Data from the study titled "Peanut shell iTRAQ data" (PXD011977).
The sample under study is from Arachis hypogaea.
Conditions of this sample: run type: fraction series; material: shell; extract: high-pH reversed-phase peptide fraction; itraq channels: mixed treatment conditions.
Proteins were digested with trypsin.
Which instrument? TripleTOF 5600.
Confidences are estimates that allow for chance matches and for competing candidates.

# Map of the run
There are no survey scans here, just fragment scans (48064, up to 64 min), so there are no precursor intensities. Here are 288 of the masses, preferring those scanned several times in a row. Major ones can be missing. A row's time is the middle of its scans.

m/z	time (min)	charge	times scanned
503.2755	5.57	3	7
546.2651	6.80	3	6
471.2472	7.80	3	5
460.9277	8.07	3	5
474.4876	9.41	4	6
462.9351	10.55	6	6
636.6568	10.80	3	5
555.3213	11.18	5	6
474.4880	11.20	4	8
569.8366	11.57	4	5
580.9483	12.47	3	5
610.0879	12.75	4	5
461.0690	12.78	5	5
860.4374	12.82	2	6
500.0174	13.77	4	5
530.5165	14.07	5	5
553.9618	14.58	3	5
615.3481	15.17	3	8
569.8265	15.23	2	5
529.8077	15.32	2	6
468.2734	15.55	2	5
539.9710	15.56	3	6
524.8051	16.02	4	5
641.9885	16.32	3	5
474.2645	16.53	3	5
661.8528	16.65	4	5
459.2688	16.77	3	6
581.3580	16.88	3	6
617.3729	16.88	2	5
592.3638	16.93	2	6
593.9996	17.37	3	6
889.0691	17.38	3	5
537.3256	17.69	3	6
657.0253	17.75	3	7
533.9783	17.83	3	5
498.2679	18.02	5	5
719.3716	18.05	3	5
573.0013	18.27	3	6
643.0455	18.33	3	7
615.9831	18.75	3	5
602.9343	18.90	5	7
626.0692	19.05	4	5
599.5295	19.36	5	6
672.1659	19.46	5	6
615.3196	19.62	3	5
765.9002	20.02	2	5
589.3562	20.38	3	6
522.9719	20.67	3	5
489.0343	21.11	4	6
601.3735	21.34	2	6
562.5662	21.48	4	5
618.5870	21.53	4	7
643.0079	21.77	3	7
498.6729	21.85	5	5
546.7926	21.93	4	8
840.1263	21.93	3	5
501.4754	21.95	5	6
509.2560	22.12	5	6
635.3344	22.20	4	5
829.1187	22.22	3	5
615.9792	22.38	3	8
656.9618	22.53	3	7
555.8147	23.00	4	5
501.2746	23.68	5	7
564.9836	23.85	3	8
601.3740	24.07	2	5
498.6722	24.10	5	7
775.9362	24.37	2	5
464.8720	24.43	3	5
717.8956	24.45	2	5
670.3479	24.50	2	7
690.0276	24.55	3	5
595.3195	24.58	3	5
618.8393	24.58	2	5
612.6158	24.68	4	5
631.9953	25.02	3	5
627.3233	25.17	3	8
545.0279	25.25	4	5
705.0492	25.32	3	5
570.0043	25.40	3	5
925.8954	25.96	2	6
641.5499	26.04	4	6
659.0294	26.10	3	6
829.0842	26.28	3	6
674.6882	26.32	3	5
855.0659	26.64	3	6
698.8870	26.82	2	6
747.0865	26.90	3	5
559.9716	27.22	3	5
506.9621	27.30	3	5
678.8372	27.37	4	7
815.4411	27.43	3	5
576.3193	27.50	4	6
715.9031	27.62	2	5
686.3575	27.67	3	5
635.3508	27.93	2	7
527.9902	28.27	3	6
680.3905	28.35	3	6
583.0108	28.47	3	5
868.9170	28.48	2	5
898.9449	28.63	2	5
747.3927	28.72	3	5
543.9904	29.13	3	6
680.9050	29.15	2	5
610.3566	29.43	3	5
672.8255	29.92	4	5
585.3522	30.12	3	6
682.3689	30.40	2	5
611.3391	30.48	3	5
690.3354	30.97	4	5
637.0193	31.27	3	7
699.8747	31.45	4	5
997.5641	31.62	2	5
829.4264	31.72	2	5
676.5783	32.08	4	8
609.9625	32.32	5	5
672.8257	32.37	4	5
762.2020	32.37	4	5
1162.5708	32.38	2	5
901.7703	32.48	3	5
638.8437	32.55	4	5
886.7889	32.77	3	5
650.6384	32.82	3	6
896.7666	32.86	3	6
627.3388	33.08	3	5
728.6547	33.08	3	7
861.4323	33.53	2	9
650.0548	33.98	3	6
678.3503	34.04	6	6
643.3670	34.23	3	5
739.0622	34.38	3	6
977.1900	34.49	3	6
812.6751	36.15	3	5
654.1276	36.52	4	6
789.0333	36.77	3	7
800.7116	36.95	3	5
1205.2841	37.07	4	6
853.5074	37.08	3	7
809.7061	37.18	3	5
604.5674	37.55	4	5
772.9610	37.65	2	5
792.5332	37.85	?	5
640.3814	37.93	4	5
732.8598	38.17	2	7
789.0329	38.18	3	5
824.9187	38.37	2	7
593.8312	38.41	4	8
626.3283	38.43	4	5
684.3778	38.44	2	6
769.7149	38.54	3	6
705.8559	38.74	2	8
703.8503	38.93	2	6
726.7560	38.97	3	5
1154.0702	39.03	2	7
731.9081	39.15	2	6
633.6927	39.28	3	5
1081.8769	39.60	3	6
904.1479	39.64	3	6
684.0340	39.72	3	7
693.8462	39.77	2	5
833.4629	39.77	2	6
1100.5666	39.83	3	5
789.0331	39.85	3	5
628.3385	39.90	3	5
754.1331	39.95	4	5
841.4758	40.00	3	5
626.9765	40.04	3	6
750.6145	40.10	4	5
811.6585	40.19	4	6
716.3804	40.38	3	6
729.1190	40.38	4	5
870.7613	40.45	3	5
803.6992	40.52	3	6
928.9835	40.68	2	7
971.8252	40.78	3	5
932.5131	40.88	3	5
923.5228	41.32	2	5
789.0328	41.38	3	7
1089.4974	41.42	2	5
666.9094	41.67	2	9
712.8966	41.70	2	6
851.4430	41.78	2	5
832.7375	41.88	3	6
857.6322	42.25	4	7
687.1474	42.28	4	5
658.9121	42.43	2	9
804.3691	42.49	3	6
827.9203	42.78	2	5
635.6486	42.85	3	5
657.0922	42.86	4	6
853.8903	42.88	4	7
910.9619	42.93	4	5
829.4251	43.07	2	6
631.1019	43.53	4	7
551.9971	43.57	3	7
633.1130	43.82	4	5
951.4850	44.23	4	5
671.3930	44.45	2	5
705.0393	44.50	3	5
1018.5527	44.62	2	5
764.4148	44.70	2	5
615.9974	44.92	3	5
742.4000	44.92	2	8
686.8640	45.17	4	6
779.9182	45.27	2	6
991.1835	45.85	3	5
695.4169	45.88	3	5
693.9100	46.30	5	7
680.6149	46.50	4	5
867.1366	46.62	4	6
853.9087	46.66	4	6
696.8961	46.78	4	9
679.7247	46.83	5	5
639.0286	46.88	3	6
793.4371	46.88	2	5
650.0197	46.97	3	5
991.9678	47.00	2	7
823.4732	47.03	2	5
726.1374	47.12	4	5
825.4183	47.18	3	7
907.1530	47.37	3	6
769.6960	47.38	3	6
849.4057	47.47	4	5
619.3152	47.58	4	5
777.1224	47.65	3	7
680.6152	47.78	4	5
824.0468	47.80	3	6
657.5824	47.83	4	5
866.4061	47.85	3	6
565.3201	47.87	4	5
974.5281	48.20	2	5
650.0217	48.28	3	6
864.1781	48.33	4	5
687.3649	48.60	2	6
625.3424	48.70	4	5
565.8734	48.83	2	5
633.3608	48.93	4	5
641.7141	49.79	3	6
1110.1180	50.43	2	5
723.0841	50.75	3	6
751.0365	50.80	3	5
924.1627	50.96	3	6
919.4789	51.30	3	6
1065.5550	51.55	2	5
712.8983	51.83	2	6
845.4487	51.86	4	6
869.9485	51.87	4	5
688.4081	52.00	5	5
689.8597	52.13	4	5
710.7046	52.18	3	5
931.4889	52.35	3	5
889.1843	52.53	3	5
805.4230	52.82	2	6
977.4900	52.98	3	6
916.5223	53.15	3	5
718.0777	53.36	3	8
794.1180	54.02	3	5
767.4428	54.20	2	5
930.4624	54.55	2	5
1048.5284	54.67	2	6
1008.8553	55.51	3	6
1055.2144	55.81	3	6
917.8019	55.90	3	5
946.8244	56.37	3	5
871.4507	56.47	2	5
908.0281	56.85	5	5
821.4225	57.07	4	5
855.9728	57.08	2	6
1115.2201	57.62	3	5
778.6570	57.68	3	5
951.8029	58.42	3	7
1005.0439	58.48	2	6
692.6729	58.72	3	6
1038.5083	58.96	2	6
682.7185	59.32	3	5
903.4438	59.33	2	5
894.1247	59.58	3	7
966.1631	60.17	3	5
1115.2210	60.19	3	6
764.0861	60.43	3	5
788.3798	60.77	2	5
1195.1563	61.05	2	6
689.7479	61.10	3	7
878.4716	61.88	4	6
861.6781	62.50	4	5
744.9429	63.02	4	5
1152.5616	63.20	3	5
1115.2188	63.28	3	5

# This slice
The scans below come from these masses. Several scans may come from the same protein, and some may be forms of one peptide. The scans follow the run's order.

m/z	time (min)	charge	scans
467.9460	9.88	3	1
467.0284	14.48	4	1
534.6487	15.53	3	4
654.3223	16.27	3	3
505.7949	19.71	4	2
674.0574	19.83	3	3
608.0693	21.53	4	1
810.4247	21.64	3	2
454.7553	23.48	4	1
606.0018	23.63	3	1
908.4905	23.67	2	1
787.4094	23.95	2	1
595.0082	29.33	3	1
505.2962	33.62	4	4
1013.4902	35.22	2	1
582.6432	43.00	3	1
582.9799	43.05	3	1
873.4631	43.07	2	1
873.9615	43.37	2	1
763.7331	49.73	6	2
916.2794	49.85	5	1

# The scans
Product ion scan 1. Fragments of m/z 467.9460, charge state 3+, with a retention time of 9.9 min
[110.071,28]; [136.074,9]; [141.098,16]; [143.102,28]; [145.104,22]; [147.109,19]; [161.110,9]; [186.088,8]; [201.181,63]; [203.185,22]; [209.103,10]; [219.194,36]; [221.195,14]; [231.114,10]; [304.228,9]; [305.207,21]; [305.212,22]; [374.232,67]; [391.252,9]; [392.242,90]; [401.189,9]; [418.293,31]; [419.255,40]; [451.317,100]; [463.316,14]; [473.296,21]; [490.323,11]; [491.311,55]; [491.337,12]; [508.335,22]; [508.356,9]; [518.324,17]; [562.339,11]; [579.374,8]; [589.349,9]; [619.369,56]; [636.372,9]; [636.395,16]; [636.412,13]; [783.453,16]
Fragment assignments: y1+ (451.317), b1+ (392.242), b3+ (619.369), b2+ (491.311), whole tag (305.212), b2-H2O+ (473.296), y3+ (636.395), a2+ (463.316), y2+ (579.374)
Matches:
#1 (itraq8)-SVQFGQK(itraq8): 99%

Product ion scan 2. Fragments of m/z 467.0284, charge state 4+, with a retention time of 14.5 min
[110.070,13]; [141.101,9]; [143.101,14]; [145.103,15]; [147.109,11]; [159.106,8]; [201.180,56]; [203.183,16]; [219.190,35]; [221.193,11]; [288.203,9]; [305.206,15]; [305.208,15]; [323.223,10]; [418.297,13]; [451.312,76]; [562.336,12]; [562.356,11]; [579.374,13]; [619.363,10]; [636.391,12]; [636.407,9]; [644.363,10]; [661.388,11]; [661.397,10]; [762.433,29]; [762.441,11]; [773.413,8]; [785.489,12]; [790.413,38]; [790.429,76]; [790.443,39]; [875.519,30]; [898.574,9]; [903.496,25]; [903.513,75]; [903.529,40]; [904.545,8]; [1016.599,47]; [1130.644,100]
Fragment assignments: b7+ (1130.644), y1+ (451.312), b5+ (903.513), b6+ (1016.599), b4+ (790.443), a5+ (875.519), y2+ (579.374), y3+ (636.391), y2-NH3+ (562.356), a4+ (762.441), y3-NH3+ (619.363), b3-NH3+ (644.363), b3+ (661.397), b4-NH3+ (773.413)
Matches:
#1 (itraq8)-RAEELINVGQK(itraq8): 99%

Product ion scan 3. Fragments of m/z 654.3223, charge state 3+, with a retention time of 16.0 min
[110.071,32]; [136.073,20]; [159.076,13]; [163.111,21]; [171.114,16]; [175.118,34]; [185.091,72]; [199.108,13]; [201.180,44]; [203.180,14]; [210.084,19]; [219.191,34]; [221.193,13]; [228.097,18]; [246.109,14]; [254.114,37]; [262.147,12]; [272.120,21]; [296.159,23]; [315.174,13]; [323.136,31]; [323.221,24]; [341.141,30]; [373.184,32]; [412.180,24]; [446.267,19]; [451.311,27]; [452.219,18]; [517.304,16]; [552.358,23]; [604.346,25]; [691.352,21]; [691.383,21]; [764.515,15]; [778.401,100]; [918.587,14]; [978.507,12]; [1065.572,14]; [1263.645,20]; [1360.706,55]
Fragment assignments: y8+ (778.401), b2+ (185.091), y14+ (1360.706), b3-H2O+ (254.114), y1+ (175.118), b4-H2O+ (341.141), y6+ (604.346), b5-H2O+ (412.180), int. PPT (296.159), b3+ (272.120), y7+ (691.383), y13+ (1263.645), y4+ (446.267), int. ASS-H2O (228.097), y5+ (517.304), y11+ (1065.572), int. ASS (246.109), int. PT (199.108), int. AS (159.076), y2+ (262.147), y10+ (978.507)
Matches:
#1 (ac)-AASSAGNPPTSSLSSSAALSR: 99%

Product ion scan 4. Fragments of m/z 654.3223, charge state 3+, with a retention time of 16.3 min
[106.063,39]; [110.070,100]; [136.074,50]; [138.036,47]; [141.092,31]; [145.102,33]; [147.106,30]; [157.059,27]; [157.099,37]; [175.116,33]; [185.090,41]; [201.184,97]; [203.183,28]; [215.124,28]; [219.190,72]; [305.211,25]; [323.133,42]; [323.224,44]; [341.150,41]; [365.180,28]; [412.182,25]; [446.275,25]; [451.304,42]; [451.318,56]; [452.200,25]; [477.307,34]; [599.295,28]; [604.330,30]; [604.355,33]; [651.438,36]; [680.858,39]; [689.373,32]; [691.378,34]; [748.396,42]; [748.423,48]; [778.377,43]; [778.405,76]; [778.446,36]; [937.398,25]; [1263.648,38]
The same precursor as scan 3 and at about the same time. Shared peaks include scan 3's b2+, y1+, y4+, y7+, y8+ and y13+.
Fragment assignments: y8+ (778.405), b2+ (185.090), b4-H2O+ (341.150), y14++ (680.858), y13+ (1263.648), a2+ (157.099), y7+ (691.378), y1+ (175.116), y6+ (604.330), y4-NH3++ (215.124), b5-H2O+ (412.182), y4+ (446.275)
Matches:
#1 (ac)-AASSAGNPPTSSLSSSAALSR: 90%

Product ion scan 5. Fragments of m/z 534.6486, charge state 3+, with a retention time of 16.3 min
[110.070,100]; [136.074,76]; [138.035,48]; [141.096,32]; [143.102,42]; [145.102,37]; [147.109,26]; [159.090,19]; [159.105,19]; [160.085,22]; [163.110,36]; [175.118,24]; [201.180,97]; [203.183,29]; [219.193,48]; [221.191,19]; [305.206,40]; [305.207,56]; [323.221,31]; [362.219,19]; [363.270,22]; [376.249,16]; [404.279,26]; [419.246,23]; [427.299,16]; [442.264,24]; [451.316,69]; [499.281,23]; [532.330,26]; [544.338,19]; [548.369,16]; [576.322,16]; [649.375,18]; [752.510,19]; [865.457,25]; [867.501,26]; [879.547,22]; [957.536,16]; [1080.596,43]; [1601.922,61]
Fragment assignments: no assignments
Matches: unassigned

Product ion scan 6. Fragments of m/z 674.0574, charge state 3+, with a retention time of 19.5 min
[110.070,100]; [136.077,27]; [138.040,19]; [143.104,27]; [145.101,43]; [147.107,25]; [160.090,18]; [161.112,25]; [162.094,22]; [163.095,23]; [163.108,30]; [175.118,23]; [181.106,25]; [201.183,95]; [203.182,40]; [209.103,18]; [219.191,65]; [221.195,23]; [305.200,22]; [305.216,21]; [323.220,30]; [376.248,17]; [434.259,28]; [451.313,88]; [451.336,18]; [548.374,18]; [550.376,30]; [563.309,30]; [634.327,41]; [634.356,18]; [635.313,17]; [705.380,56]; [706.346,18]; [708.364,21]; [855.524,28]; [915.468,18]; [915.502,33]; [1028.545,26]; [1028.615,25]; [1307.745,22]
Fragment assignments: immonium H (110.070), y1+ (451.313), b4+ (705.380), b3+ (634.327), b6+ (915.502), y2+ (550.376), b2+ (563.309), b1+ (434.259), y5+ (855.524), immonium Y (136.077), b10+ (1307.745)
Matches:
#1 (itraq8)-EEAAPLIHAAYVK(itraq8): 99%

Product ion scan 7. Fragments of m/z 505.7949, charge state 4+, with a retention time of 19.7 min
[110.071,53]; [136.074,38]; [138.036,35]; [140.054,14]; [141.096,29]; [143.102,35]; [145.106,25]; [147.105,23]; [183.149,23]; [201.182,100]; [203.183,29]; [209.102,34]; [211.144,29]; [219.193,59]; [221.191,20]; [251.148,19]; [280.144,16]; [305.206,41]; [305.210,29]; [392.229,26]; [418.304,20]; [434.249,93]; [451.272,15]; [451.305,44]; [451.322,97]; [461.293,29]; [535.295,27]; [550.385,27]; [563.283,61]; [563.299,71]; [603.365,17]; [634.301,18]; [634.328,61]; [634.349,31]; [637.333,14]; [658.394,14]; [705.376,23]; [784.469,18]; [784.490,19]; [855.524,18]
The same neutral mass as scan 6, in a different charge state and at about the same time. Shared peaks include scan 6's b1+, b2+, b3+, b4+, y1+, y2+ and y5+.
Fragment assignments: y1+ (451.322), b1+ (434.249), b2+ (563.299), b3+ (634.328), immonium H (110.071), immonium Y (136.074), a2+ (535.295), y2+ (550.385), b4+ (705.376), y4+ (784.490), y5+ (855.524), int. PLIHAA (603.365), y9++ (658.394)
Matches:
#1 (itraq8)-EEAAPLIHAAYVK(itraq8): 99%

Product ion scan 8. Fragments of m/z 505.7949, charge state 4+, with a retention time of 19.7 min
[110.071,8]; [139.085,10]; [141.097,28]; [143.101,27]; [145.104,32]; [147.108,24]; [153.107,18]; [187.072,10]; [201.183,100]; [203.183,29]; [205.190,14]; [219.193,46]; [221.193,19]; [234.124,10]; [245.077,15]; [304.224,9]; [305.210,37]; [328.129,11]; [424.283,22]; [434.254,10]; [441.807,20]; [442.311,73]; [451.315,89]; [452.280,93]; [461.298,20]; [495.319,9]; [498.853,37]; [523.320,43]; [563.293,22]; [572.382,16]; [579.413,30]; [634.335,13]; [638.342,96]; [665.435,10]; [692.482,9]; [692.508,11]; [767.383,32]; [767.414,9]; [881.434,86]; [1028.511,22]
Same precursor as scan 7 and at about the same time. The peaks in common include scan 7's b1+, b2+, b3+ and y1+.
Fragment assignments: y1+ (451.315), whole tag (305.210), b2+ (563.293), b3+ (634.335), b1+ (434.254), immonium H (110.071)
Matches:
#1 (itraq8)-EEAAPLIHAAYVK(itraq8): 90%

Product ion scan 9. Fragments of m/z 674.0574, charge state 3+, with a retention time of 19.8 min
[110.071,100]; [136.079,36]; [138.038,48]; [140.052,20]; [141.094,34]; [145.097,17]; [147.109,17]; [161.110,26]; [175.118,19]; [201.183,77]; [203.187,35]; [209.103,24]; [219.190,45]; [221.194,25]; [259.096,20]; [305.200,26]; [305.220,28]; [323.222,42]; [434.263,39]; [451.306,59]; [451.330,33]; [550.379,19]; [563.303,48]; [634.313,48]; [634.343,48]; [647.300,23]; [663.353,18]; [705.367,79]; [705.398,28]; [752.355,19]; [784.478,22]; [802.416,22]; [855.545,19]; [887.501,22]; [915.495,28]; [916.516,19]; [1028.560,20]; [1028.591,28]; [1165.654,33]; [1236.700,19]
Same precursor as scan 6 and at about the same time. Shared peaks include that scan's b1+, b2+, b3+, b4+, b6+ and y2+.
Fragment assignments: immonium H (110.071), b4+ (705.367), b2+ (563.303), b3+ (634.343), b1+ (434.263), b8+ (1165.654), b6+ (915.495), b7+ (1028.591), y4+ (784.478), b5+ (802.416), b9+ (1236.700), y2+ (550.379)
Matches:
#1 (itraq8)-EEAAPLIHAAYVK(itraq8): 99%

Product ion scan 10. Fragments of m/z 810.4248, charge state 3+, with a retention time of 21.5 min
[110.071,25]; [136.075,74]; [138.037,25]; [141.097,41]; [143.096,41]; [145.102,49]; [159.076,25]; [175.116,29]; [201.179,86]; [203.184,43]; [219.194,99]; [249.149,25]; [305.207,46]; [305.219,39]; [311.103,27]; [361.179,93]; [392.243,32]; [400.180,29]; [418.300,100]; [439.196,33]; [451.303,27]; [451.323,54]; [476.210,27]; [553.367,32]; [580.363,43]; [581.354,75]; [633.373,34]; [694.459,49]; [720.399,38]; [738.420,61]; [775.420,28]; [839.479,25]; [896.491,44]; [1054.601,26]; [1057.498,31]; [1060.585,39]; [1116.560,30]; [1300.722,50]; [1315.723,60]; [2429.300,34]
Fragment assignments: b1+ (418.300), b2+ (581.354), immonium Y (136.075), y4+ (738.420), y1+ (451.323), y6+ (896.491), y2+ (580.363), a2+ (553.367), y5+ (839.479)
Matches:
#1 (itraq8)-LYLDYSGTGTGTGTGTEK(itraq8): 90%

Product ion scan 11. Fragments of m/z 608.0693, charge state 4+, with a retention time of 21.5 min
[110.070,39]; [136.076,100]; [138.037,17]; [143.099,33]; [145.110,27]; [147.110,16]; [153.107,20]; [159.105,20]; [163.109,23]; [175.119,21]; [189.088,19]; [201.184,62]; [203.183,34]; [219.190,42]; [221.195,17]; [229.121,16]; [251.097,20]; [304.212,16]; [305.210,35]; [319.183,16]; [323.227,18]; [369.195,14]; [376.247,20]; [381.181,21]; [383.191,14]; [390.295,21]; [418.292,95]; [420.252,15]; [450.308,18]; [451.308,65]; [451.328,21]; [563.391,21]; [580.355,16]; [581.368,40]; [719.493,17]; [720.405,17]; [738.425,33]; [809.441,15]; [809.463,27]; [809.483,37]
The same neutral mass as scan 10, in a different charge state and at about the same time. Recurring here: that scan's b1+, y2+ and y4+.
Fragment assignments: immonium Y (136.076), b1+ (418.292), whole tag (305.210), y4+ (738.425), b4+ (809.463), a1+ (390.295), y4-H2O+ (720.405), y2+ (580.355)
Matches:
#1 (itraq8)-LYLDYSGTGTGTGTGTEK(itraq8): 90%

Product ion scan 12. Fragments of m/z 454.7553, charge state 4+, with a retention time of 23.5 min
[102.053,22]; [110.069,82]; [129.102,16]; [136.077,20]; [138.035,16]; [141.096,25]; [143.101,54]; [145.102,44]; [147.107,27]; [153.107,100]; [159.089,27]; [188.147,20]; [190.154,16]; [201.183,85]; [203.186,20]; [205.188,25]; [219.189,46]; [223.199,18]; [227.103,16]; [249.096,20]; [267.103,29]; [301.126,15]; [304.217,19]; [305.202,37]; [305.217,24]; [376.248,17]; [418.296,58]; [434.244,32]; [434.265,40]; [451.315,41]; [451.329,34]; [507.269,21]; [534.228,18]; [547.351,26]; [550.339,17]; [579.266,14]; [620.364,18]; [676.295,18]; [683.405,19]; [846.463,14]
Fragment assignments: immonium H (110.069), b1+ (418.296), y1+ (451.315), immonium Y (136.077), y3+ (683.405), y4+ (846.463)
Matches:
#1 (itraq8)-IEGVEHYMTK(itraq8) picked at isotope +1: 50%

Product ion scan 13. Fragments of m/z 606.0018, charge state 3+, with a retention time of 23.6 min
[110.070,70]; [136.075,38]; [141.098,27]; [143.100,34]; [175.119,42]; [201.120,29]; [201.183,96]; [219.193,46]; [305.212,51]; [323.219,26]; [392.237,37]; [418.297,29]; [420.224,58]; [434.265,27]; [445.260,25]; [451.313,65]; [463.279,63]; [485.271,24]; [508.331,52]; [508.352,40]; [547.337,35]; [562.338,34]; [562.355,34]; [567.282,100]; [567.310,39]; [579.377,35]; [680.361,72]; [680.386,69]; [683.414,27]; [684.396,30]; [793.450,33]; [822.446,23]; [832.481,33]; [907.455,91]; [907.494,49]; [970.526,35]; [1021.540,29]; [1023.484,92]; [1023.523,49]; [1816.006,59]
Fragment assignments: immonium H (110.070), y1+ (451.313), whole tag (305.212), immonium Y (136.075), b2+ (547.337), b5+ (832.481), b1+ (418.297), y3+ (683.414), b6++ (485.271)
Matches:
#1 (itraq8)-IEGVEHYMTK(itraq8) picked at isotope +1: 75%

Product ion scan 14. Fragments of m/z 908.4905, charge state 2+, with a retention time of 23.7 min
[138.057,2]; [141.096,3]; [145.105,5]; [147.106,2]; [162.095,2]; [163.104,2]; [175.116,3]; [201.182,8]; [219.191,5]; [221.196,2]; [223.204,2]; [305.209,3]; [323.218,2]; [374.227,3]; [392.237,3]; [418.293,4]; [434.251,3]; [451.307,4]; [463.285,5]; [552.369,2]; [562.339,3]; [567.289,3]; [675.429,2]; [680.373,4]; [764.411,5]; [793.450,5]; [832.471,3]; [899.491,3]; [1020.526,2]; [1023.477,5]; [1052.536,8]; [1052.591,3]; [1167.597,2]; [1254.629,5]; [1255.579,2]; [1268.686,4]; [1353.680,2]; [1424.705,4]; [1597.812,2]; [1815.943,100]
Fragment assignments: y8+ (1268.686), b1+ (418.293), b5+ (832.471), precursor-NH3++ (899.491), y2+ (552.369)
Matches:
#1 (itraq8)-IEGVEHYMTK(itraq8) picked at isotope +1: 30%

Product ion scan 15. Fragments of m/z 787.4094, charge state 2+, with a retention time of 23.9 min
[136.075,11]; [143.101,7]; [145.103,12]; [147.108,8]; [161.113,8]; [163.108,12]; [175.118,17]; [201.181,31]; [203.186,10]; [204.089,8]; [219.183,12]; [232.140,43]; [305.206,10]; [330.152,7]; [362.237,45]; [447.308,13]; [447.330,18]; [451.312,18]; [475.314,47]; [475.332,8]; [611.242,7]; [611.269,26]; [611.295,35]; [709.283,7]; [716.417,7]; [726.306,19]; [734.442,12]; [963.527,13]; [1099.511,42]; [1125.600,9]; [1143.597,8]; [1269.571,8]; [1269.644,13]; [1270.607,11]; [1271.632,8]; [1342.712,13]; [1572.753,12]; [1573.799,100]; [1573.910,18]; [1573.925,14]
Fragment assignments: b2+ (475.314), b1+ (362.237), y2+ (232.140), y9+ (1099.511), y5+ (611.269), y6+ (726.306), a2+ (447.330), y1+ (175.118), b6+ (963.527), immonium Y (136.075), y6-NH3+ (709.283)
Matches:
#1 (itraq8)-GIPYLN(deam)TYDGR: 99%

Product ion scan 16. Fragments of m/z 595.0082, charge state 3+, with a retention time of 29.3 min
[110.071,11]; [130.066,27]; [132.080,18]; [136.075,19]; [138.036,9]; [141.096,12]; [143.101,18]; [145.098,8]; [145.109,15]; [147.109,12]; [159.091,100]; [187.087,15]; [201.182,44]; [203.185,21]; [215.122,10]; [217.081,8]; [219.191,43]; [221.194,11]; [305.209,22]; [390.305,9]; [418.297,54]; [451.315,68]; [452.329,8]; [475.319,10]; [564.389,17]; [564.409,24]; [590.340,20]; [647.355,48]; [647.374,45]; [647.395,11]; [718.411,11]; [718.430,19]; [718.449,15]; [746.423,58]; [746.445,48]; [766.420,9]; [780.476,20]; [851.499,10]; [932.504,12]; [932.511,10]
Fragment assignments: immonium W (159.091), y1+ (451.315), b1+ (418.297), b5+ (746.445), b4+ (647.374), y2+ (564.409), b3+ (590.340), y4+ (780.476), y5+ (851.499), b2+ (475.319), b6+ (932.511), a1+ (390.305), int. SE (217.081)
Matches:
#1 (itraq8)-IGDGVWASELK(itraq8): 99%

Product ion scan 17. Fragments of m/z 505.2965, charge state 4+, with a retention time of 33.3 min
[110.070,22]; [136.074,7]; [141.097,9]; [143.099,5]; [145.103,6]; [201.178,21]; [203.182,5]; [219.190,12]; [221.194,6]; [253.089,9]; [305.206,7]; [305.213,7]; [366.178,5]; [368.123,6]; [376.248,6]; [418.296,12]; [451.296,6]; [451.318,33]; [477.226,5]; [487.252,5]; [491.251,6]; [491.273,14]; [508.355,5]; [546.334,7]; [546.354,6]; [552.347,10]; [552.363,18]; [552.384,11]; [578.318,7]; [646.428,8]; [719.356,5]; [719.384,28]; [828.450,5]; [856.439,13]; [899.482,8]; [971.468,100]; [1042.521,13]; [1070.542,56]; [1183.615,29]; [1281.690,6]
Fragment assignments: no assignments
Matches: unassigned

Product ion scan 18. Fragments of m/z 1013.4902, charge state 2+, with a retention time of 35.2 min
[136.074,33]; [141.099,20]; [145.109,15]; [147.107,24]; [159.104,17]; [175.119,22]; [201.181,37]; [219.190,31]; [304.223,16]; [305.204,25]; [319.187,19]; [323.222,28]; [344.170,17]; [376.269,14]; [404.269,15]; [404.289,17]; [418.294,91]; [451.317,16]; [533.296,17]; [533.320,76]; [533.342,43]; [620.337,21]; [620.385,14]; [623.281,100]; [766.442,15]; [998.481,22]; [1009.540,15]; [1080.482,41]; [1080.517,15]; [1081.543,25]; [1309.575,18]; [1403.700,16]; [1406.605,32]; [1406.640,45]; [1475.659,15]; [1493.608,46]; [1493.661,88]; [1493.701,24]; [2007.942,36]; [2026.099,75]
Fragment assignments: y4+ (623.281), b1+ (418.294), y14+ (1493.661), b2+ (533.320), y9+ (1080.482), y13+ (1406.605), y1+ (175.119), y12+ (1309.575), y2-NH3+ (344.170), b12+ (1403.700), y14-H2O+ (1475.659)
Matches:
#1 (itraq8)-IDSPGGDALASDMMWR: 90%

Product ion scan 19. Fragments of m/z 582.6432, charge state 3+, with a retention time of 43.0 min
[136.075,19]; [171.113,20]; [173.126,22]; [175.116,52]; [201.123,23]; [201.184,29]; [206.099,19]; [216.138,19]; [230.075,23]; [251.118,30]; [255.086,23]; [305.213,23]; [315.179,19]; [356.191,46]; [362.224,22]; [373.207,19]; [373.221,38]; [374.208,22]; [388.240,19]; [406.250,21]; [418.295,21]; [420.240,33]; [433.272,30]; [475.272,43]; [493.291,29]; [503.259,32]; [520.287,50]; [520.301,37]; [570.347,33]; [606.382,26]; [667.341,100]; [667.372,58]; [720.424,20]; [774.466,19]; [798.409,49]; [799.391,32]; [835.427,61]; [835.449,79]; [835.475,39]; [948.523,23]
Fragment assignments: b5+ (835.449), y1+ (175.116), y4+ (520.287), y6+ (798.409), y3-NH3+ (356.191), y3+ (373.221), y4-NH3+ (503.259), b2+ (493.291), b3+ (606.382), b6+ (948.523), whole tag (305.213), b4+ (720.424)
Matches:
#1 (itraq8)-TSLNDLMFFPTR: 99%

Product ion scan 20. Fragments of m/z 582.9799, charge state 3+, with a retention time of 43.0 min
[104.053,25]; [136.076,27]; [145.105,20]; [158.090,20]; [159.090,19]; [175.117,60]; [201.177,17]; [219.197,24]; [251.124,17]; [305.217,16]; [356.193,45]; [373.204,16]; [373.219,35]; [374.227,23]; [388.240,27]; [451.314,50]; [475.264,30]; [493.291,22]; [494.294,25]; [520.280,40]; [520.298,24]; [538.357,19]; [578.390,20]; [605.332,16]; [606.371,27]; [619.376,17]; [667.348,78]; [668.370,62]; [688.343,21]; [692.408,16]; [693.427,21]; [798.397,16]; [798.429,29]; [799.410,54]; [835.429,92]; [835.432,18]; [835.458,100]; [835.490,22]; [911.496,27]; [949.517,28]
Fragment assignments: b5+ (835.458), y5+ (667.348), y1+ (175.117), y3-NH3+ (356.193), y4+ (520.280), y3+ (373.219), b3+ (606.371), y7+ (911.496), immonium M (104.053), b2+ (493.291), a3+ (578.390), y1-NH3+ (158.090), y6+ (798.397)
Matches:
#1 (itraq8)-TSLNDLMFFPTR picked at isotope +1: 95%

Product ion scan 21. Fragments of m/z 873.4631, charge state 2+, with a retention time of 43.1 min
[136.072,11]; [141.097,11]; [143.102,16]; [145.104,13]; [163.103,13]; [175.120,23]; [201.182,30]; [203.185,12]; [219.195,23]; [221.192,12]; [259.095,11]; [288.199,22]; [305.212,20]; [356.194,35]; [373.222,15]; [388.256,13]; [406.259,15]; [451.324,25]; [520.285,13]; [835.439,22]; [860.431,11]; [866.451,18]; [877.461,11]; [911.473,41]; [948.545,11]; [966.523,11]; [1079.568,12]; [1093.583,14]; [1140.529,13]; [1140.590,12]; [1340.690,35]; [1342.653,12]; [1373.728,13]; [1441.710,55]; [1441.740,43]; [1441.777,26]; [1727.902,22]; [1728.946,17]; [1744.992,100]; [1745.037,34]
Same neutral mass as scan 19, at another charge and at about the same time. Shared peaks include scan 19's b5+, y1+, y3+ and y4+.
Fragment assignments: y7+ (911.473), y11+ (1340.690), y3-NH3+ (356.194), y1+ (175.120), b5+ (835.439), whole tag (305.212), y3+ (373.222), b1+ (406.259), y9+ (1140.529), b9+ (1373.728), y4+ (520.285), b7+ (1079.568), b6+ (948.545)
Matches:
#1 (itraq8)-TSLNDLMFFPTR: 99%

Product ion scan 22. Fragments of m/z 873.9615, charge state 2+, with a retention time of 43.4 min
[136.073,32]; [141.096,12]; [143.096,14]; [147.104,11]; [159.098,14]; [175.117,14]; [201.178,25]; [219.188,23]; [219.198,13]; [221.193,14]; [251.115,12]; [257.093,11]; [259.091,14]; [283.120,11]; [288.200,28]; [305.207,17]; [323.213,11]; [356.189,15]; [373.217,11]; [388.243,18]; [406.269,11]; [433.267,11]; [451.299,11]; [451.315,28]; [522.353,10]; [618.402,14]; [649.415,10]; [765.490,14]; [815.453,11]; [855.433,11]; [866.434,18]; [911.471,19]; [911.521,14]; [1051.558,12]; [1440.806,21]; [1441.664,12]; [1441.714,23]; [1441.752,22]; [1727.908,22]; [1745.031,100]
Fragment assignments: y7+ (911.471), y3-NH3+ (356.189), y1+ (175.117), y3+ (373.217)
Matches:
#1 (itraq8)-TSLNDLMFFPTR picked at isotope +1: 70%

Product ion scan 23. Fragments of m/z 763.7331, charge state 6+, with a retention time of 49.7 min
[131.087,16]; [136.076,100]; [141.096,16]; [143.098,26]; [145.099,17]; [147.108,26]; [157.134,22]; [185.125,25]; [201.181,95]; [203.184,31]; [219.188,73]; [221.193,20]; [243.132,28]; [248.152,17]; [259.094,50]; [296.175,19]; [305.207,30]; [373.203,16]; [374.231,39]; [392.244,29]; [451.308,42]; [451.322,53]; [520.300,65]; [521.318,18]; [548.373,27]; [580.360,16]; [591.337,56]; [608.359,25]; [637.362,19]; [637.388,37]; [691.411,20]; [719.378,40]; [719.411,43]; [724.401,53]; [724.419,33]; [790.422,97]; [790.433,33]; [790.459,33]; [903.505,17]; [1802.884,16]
Fragment assignments: immonium Y (136.076), b2+ (520.300), b3+ (591.337), y1+ (451.322), b4+ (719.411), y3+ (637.388), y4+ (724.419), b5+ (790.433), b1+ (392.244), b6+ (903.505), y2+ (580.360)
Matches:
#1 (itraq8)-SQAQALEEALDVDDLEADK(itraq8)RPEDLMLSYVSGEK(itraq8): 90%

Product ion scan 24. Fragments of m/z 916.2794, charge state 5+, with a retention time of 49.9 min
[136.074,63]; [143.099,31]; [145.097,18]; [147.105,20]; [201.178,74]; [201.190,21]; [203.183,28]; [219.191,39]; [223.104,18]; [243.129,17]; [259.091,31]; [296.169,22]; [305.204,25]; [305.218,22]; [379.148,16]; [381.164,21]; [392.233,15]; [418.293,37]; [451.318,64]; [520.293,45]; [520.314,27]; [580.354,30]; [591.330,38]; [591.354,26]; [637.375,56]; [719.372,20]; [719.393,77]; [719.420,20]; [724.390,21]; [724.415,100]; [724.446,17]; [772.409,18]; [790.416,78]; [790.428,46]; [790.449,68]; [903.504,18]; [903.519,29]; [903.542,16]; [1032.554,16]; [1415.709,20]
The same neutral mass as scan 23, at another charge and at about the same time. Recurring here: scan 23's b2+, b3+, b5+, b6+, y1+, y2+, y3+ and y4+.
Fragment assignments: y4+ (724.415), b4+ (719.393), y1+ (451.318), immonium Y (136.074), y3+ (637.375), b5+ (790.428), b2+ (520.293), b3+ (591.330), int. EE (259.091), y2+ (580.354), b6+ (903.519), b5-H2O+ (772.409), b7+ (1032.554), b1+ (392.233)
Matches:
#1 (itraq8)-SQAQALEEALDVDDLEADK(itraq8)RPEDLMLSYVSGEK(itraq8): 90%

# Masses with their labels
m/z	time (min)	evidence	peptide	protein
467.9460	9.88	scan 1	(itraq8)-SVQFGQK(itraq8)	40S ribosomal protein S4 (A0A444YDJ9)
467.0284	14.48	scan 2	(itraq8)-RAEELINVGQK(itraq8)	Eukaryotic translation initiation factor 3 subunit A (A0A444YMJ1)
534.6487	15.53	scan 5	unlabelled	-
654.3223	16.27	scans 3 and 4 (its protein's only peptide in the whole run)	(ac)-AASSAGNPPTSSLSSSAALSR	protein-tyrosine-phosphatase (A0A445BD55) (rests on one peptide)
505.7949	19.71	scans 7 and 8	(itraq8)-EEAAPLIHAAYVK(itraq8)	Eukaryotic translation initiation factor 3 subunit A (A0A444YMJ1)
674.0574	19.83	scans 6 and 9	(itraq8)-EEAAPLIHAAYVK(itraq8)	Eukaryotic translation initiation factor 3 subunit A (A0A444YMJ1)
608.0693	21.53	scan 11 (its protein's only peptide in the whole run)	(itraq8)-LYLDYSGTGTGTGTGTEK(itraq8)	CBS domain-containing protein (A0A444XWK4) (rests on one peptide)
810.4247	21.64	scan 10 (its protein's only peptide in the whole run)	(itraq8)-LYLDYSGTGTGTGTGTEK(itraq8)	CBS domain-containing protein (A0A444XWK4) (rests on one peptide)
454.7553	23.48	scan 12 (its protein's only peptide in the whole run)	(itraq8)-IEGVEHYMTK(itraq8) picked at isotope +1 (only a guess)	Bulb-type lectin domain-containing protein (A0A445CI63), if the peptide is right (rests on one peptide)
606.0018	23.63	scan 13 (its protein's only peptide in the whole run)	(itraq8)-IEGVEHYMTK(itraq8) picked at isotope +1 (uncertain)	Bulb-type lectin domain-containing protein (A0A445CI63), if the peptide is right (rests on one peptide)
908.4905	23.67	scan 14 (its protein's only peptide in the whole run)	(itraq8)-IEGVEHYMTK(itraq8) picked at isotope +1 (only a guess)	Bulb-type lectin domain-containing protein (A0A445CI63), if the peptide is right (rests on one peptide)
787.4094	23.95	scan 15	(itraq8)-GIPYLN(deam)TYDGR	40S ribosomal protein S4 (A0A444YDJ9)
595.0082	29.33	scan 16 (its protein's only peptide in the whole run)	(itraq8)-IGDGVWASELK(itraq8)	Uncharacterized protein (A0A445DTA5) (rests on one peptide)
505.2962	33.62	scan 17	unlabelled	-
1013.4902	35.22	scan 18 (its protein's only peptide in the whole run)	(itraq8)-IDSPGGDALASDMMWR	Peptidase S49 domain-containing protein (A0A445EJV1) (rests on one peptide)
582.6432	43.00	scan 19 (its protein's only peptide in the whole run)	(itraq8)-TSLNDLMFFPTR	Cell division cycle 5-like protein (A0A445EDG4) (rests on one peptide)
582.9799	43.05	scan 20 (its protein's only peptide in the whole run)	(itraq8)-TSLNDLMFFPTR picked at isotope +1	Cell division cycle 5-like protein (A0A445EDG4) (rests on one peptide)
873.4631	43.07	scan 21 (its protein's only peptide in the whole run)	(itraq8)-TSLNDLMFFPTR	Cell division cycle 5-like protein (A0A445EDG4) (rests on one peptide)
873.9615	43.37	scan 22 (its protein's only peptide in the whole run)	(itraq8)-TSLNDLMFFPTR picked at isotope +1 (uncertain)	Cell division cycle 5-like protein (A0A445EDG4), if the peptide is right (rests on one peptide)
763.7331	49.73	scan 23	(itraq8)-SQAQALEEALDVDDLEADK(itraq8)RPEDLMLSYVSGEK(itraq8)	Eukaryotic translation initiation factor 3 subunit A (A0A444YMJ1)
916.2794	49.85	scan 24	(itraq8)-SQAQALEEALDVDDLEADK(itraq8)RPEDLMLSYVSGEK(itraq8)	Eukaryotic translation initiation factor 3 subunit A (A0A444YMJ1)

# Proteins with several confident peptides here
- Scans 1 and 15: 2 peptides of 40S ribosomal protein S4 (Ahy_A07g031815, A0A444YDJ9). These scans cover residues 128-145 of its 264 residues.
- Scans 2, 6, 7, 8, 9, 23 and 24: 3 peptides of Eukaryotic translation initiation factor 3 subunit A (Ahy_B06g081995, A0A444YMJ1). These scans cover residues 13-23, 105-137 and 698-710 of its 961 residues.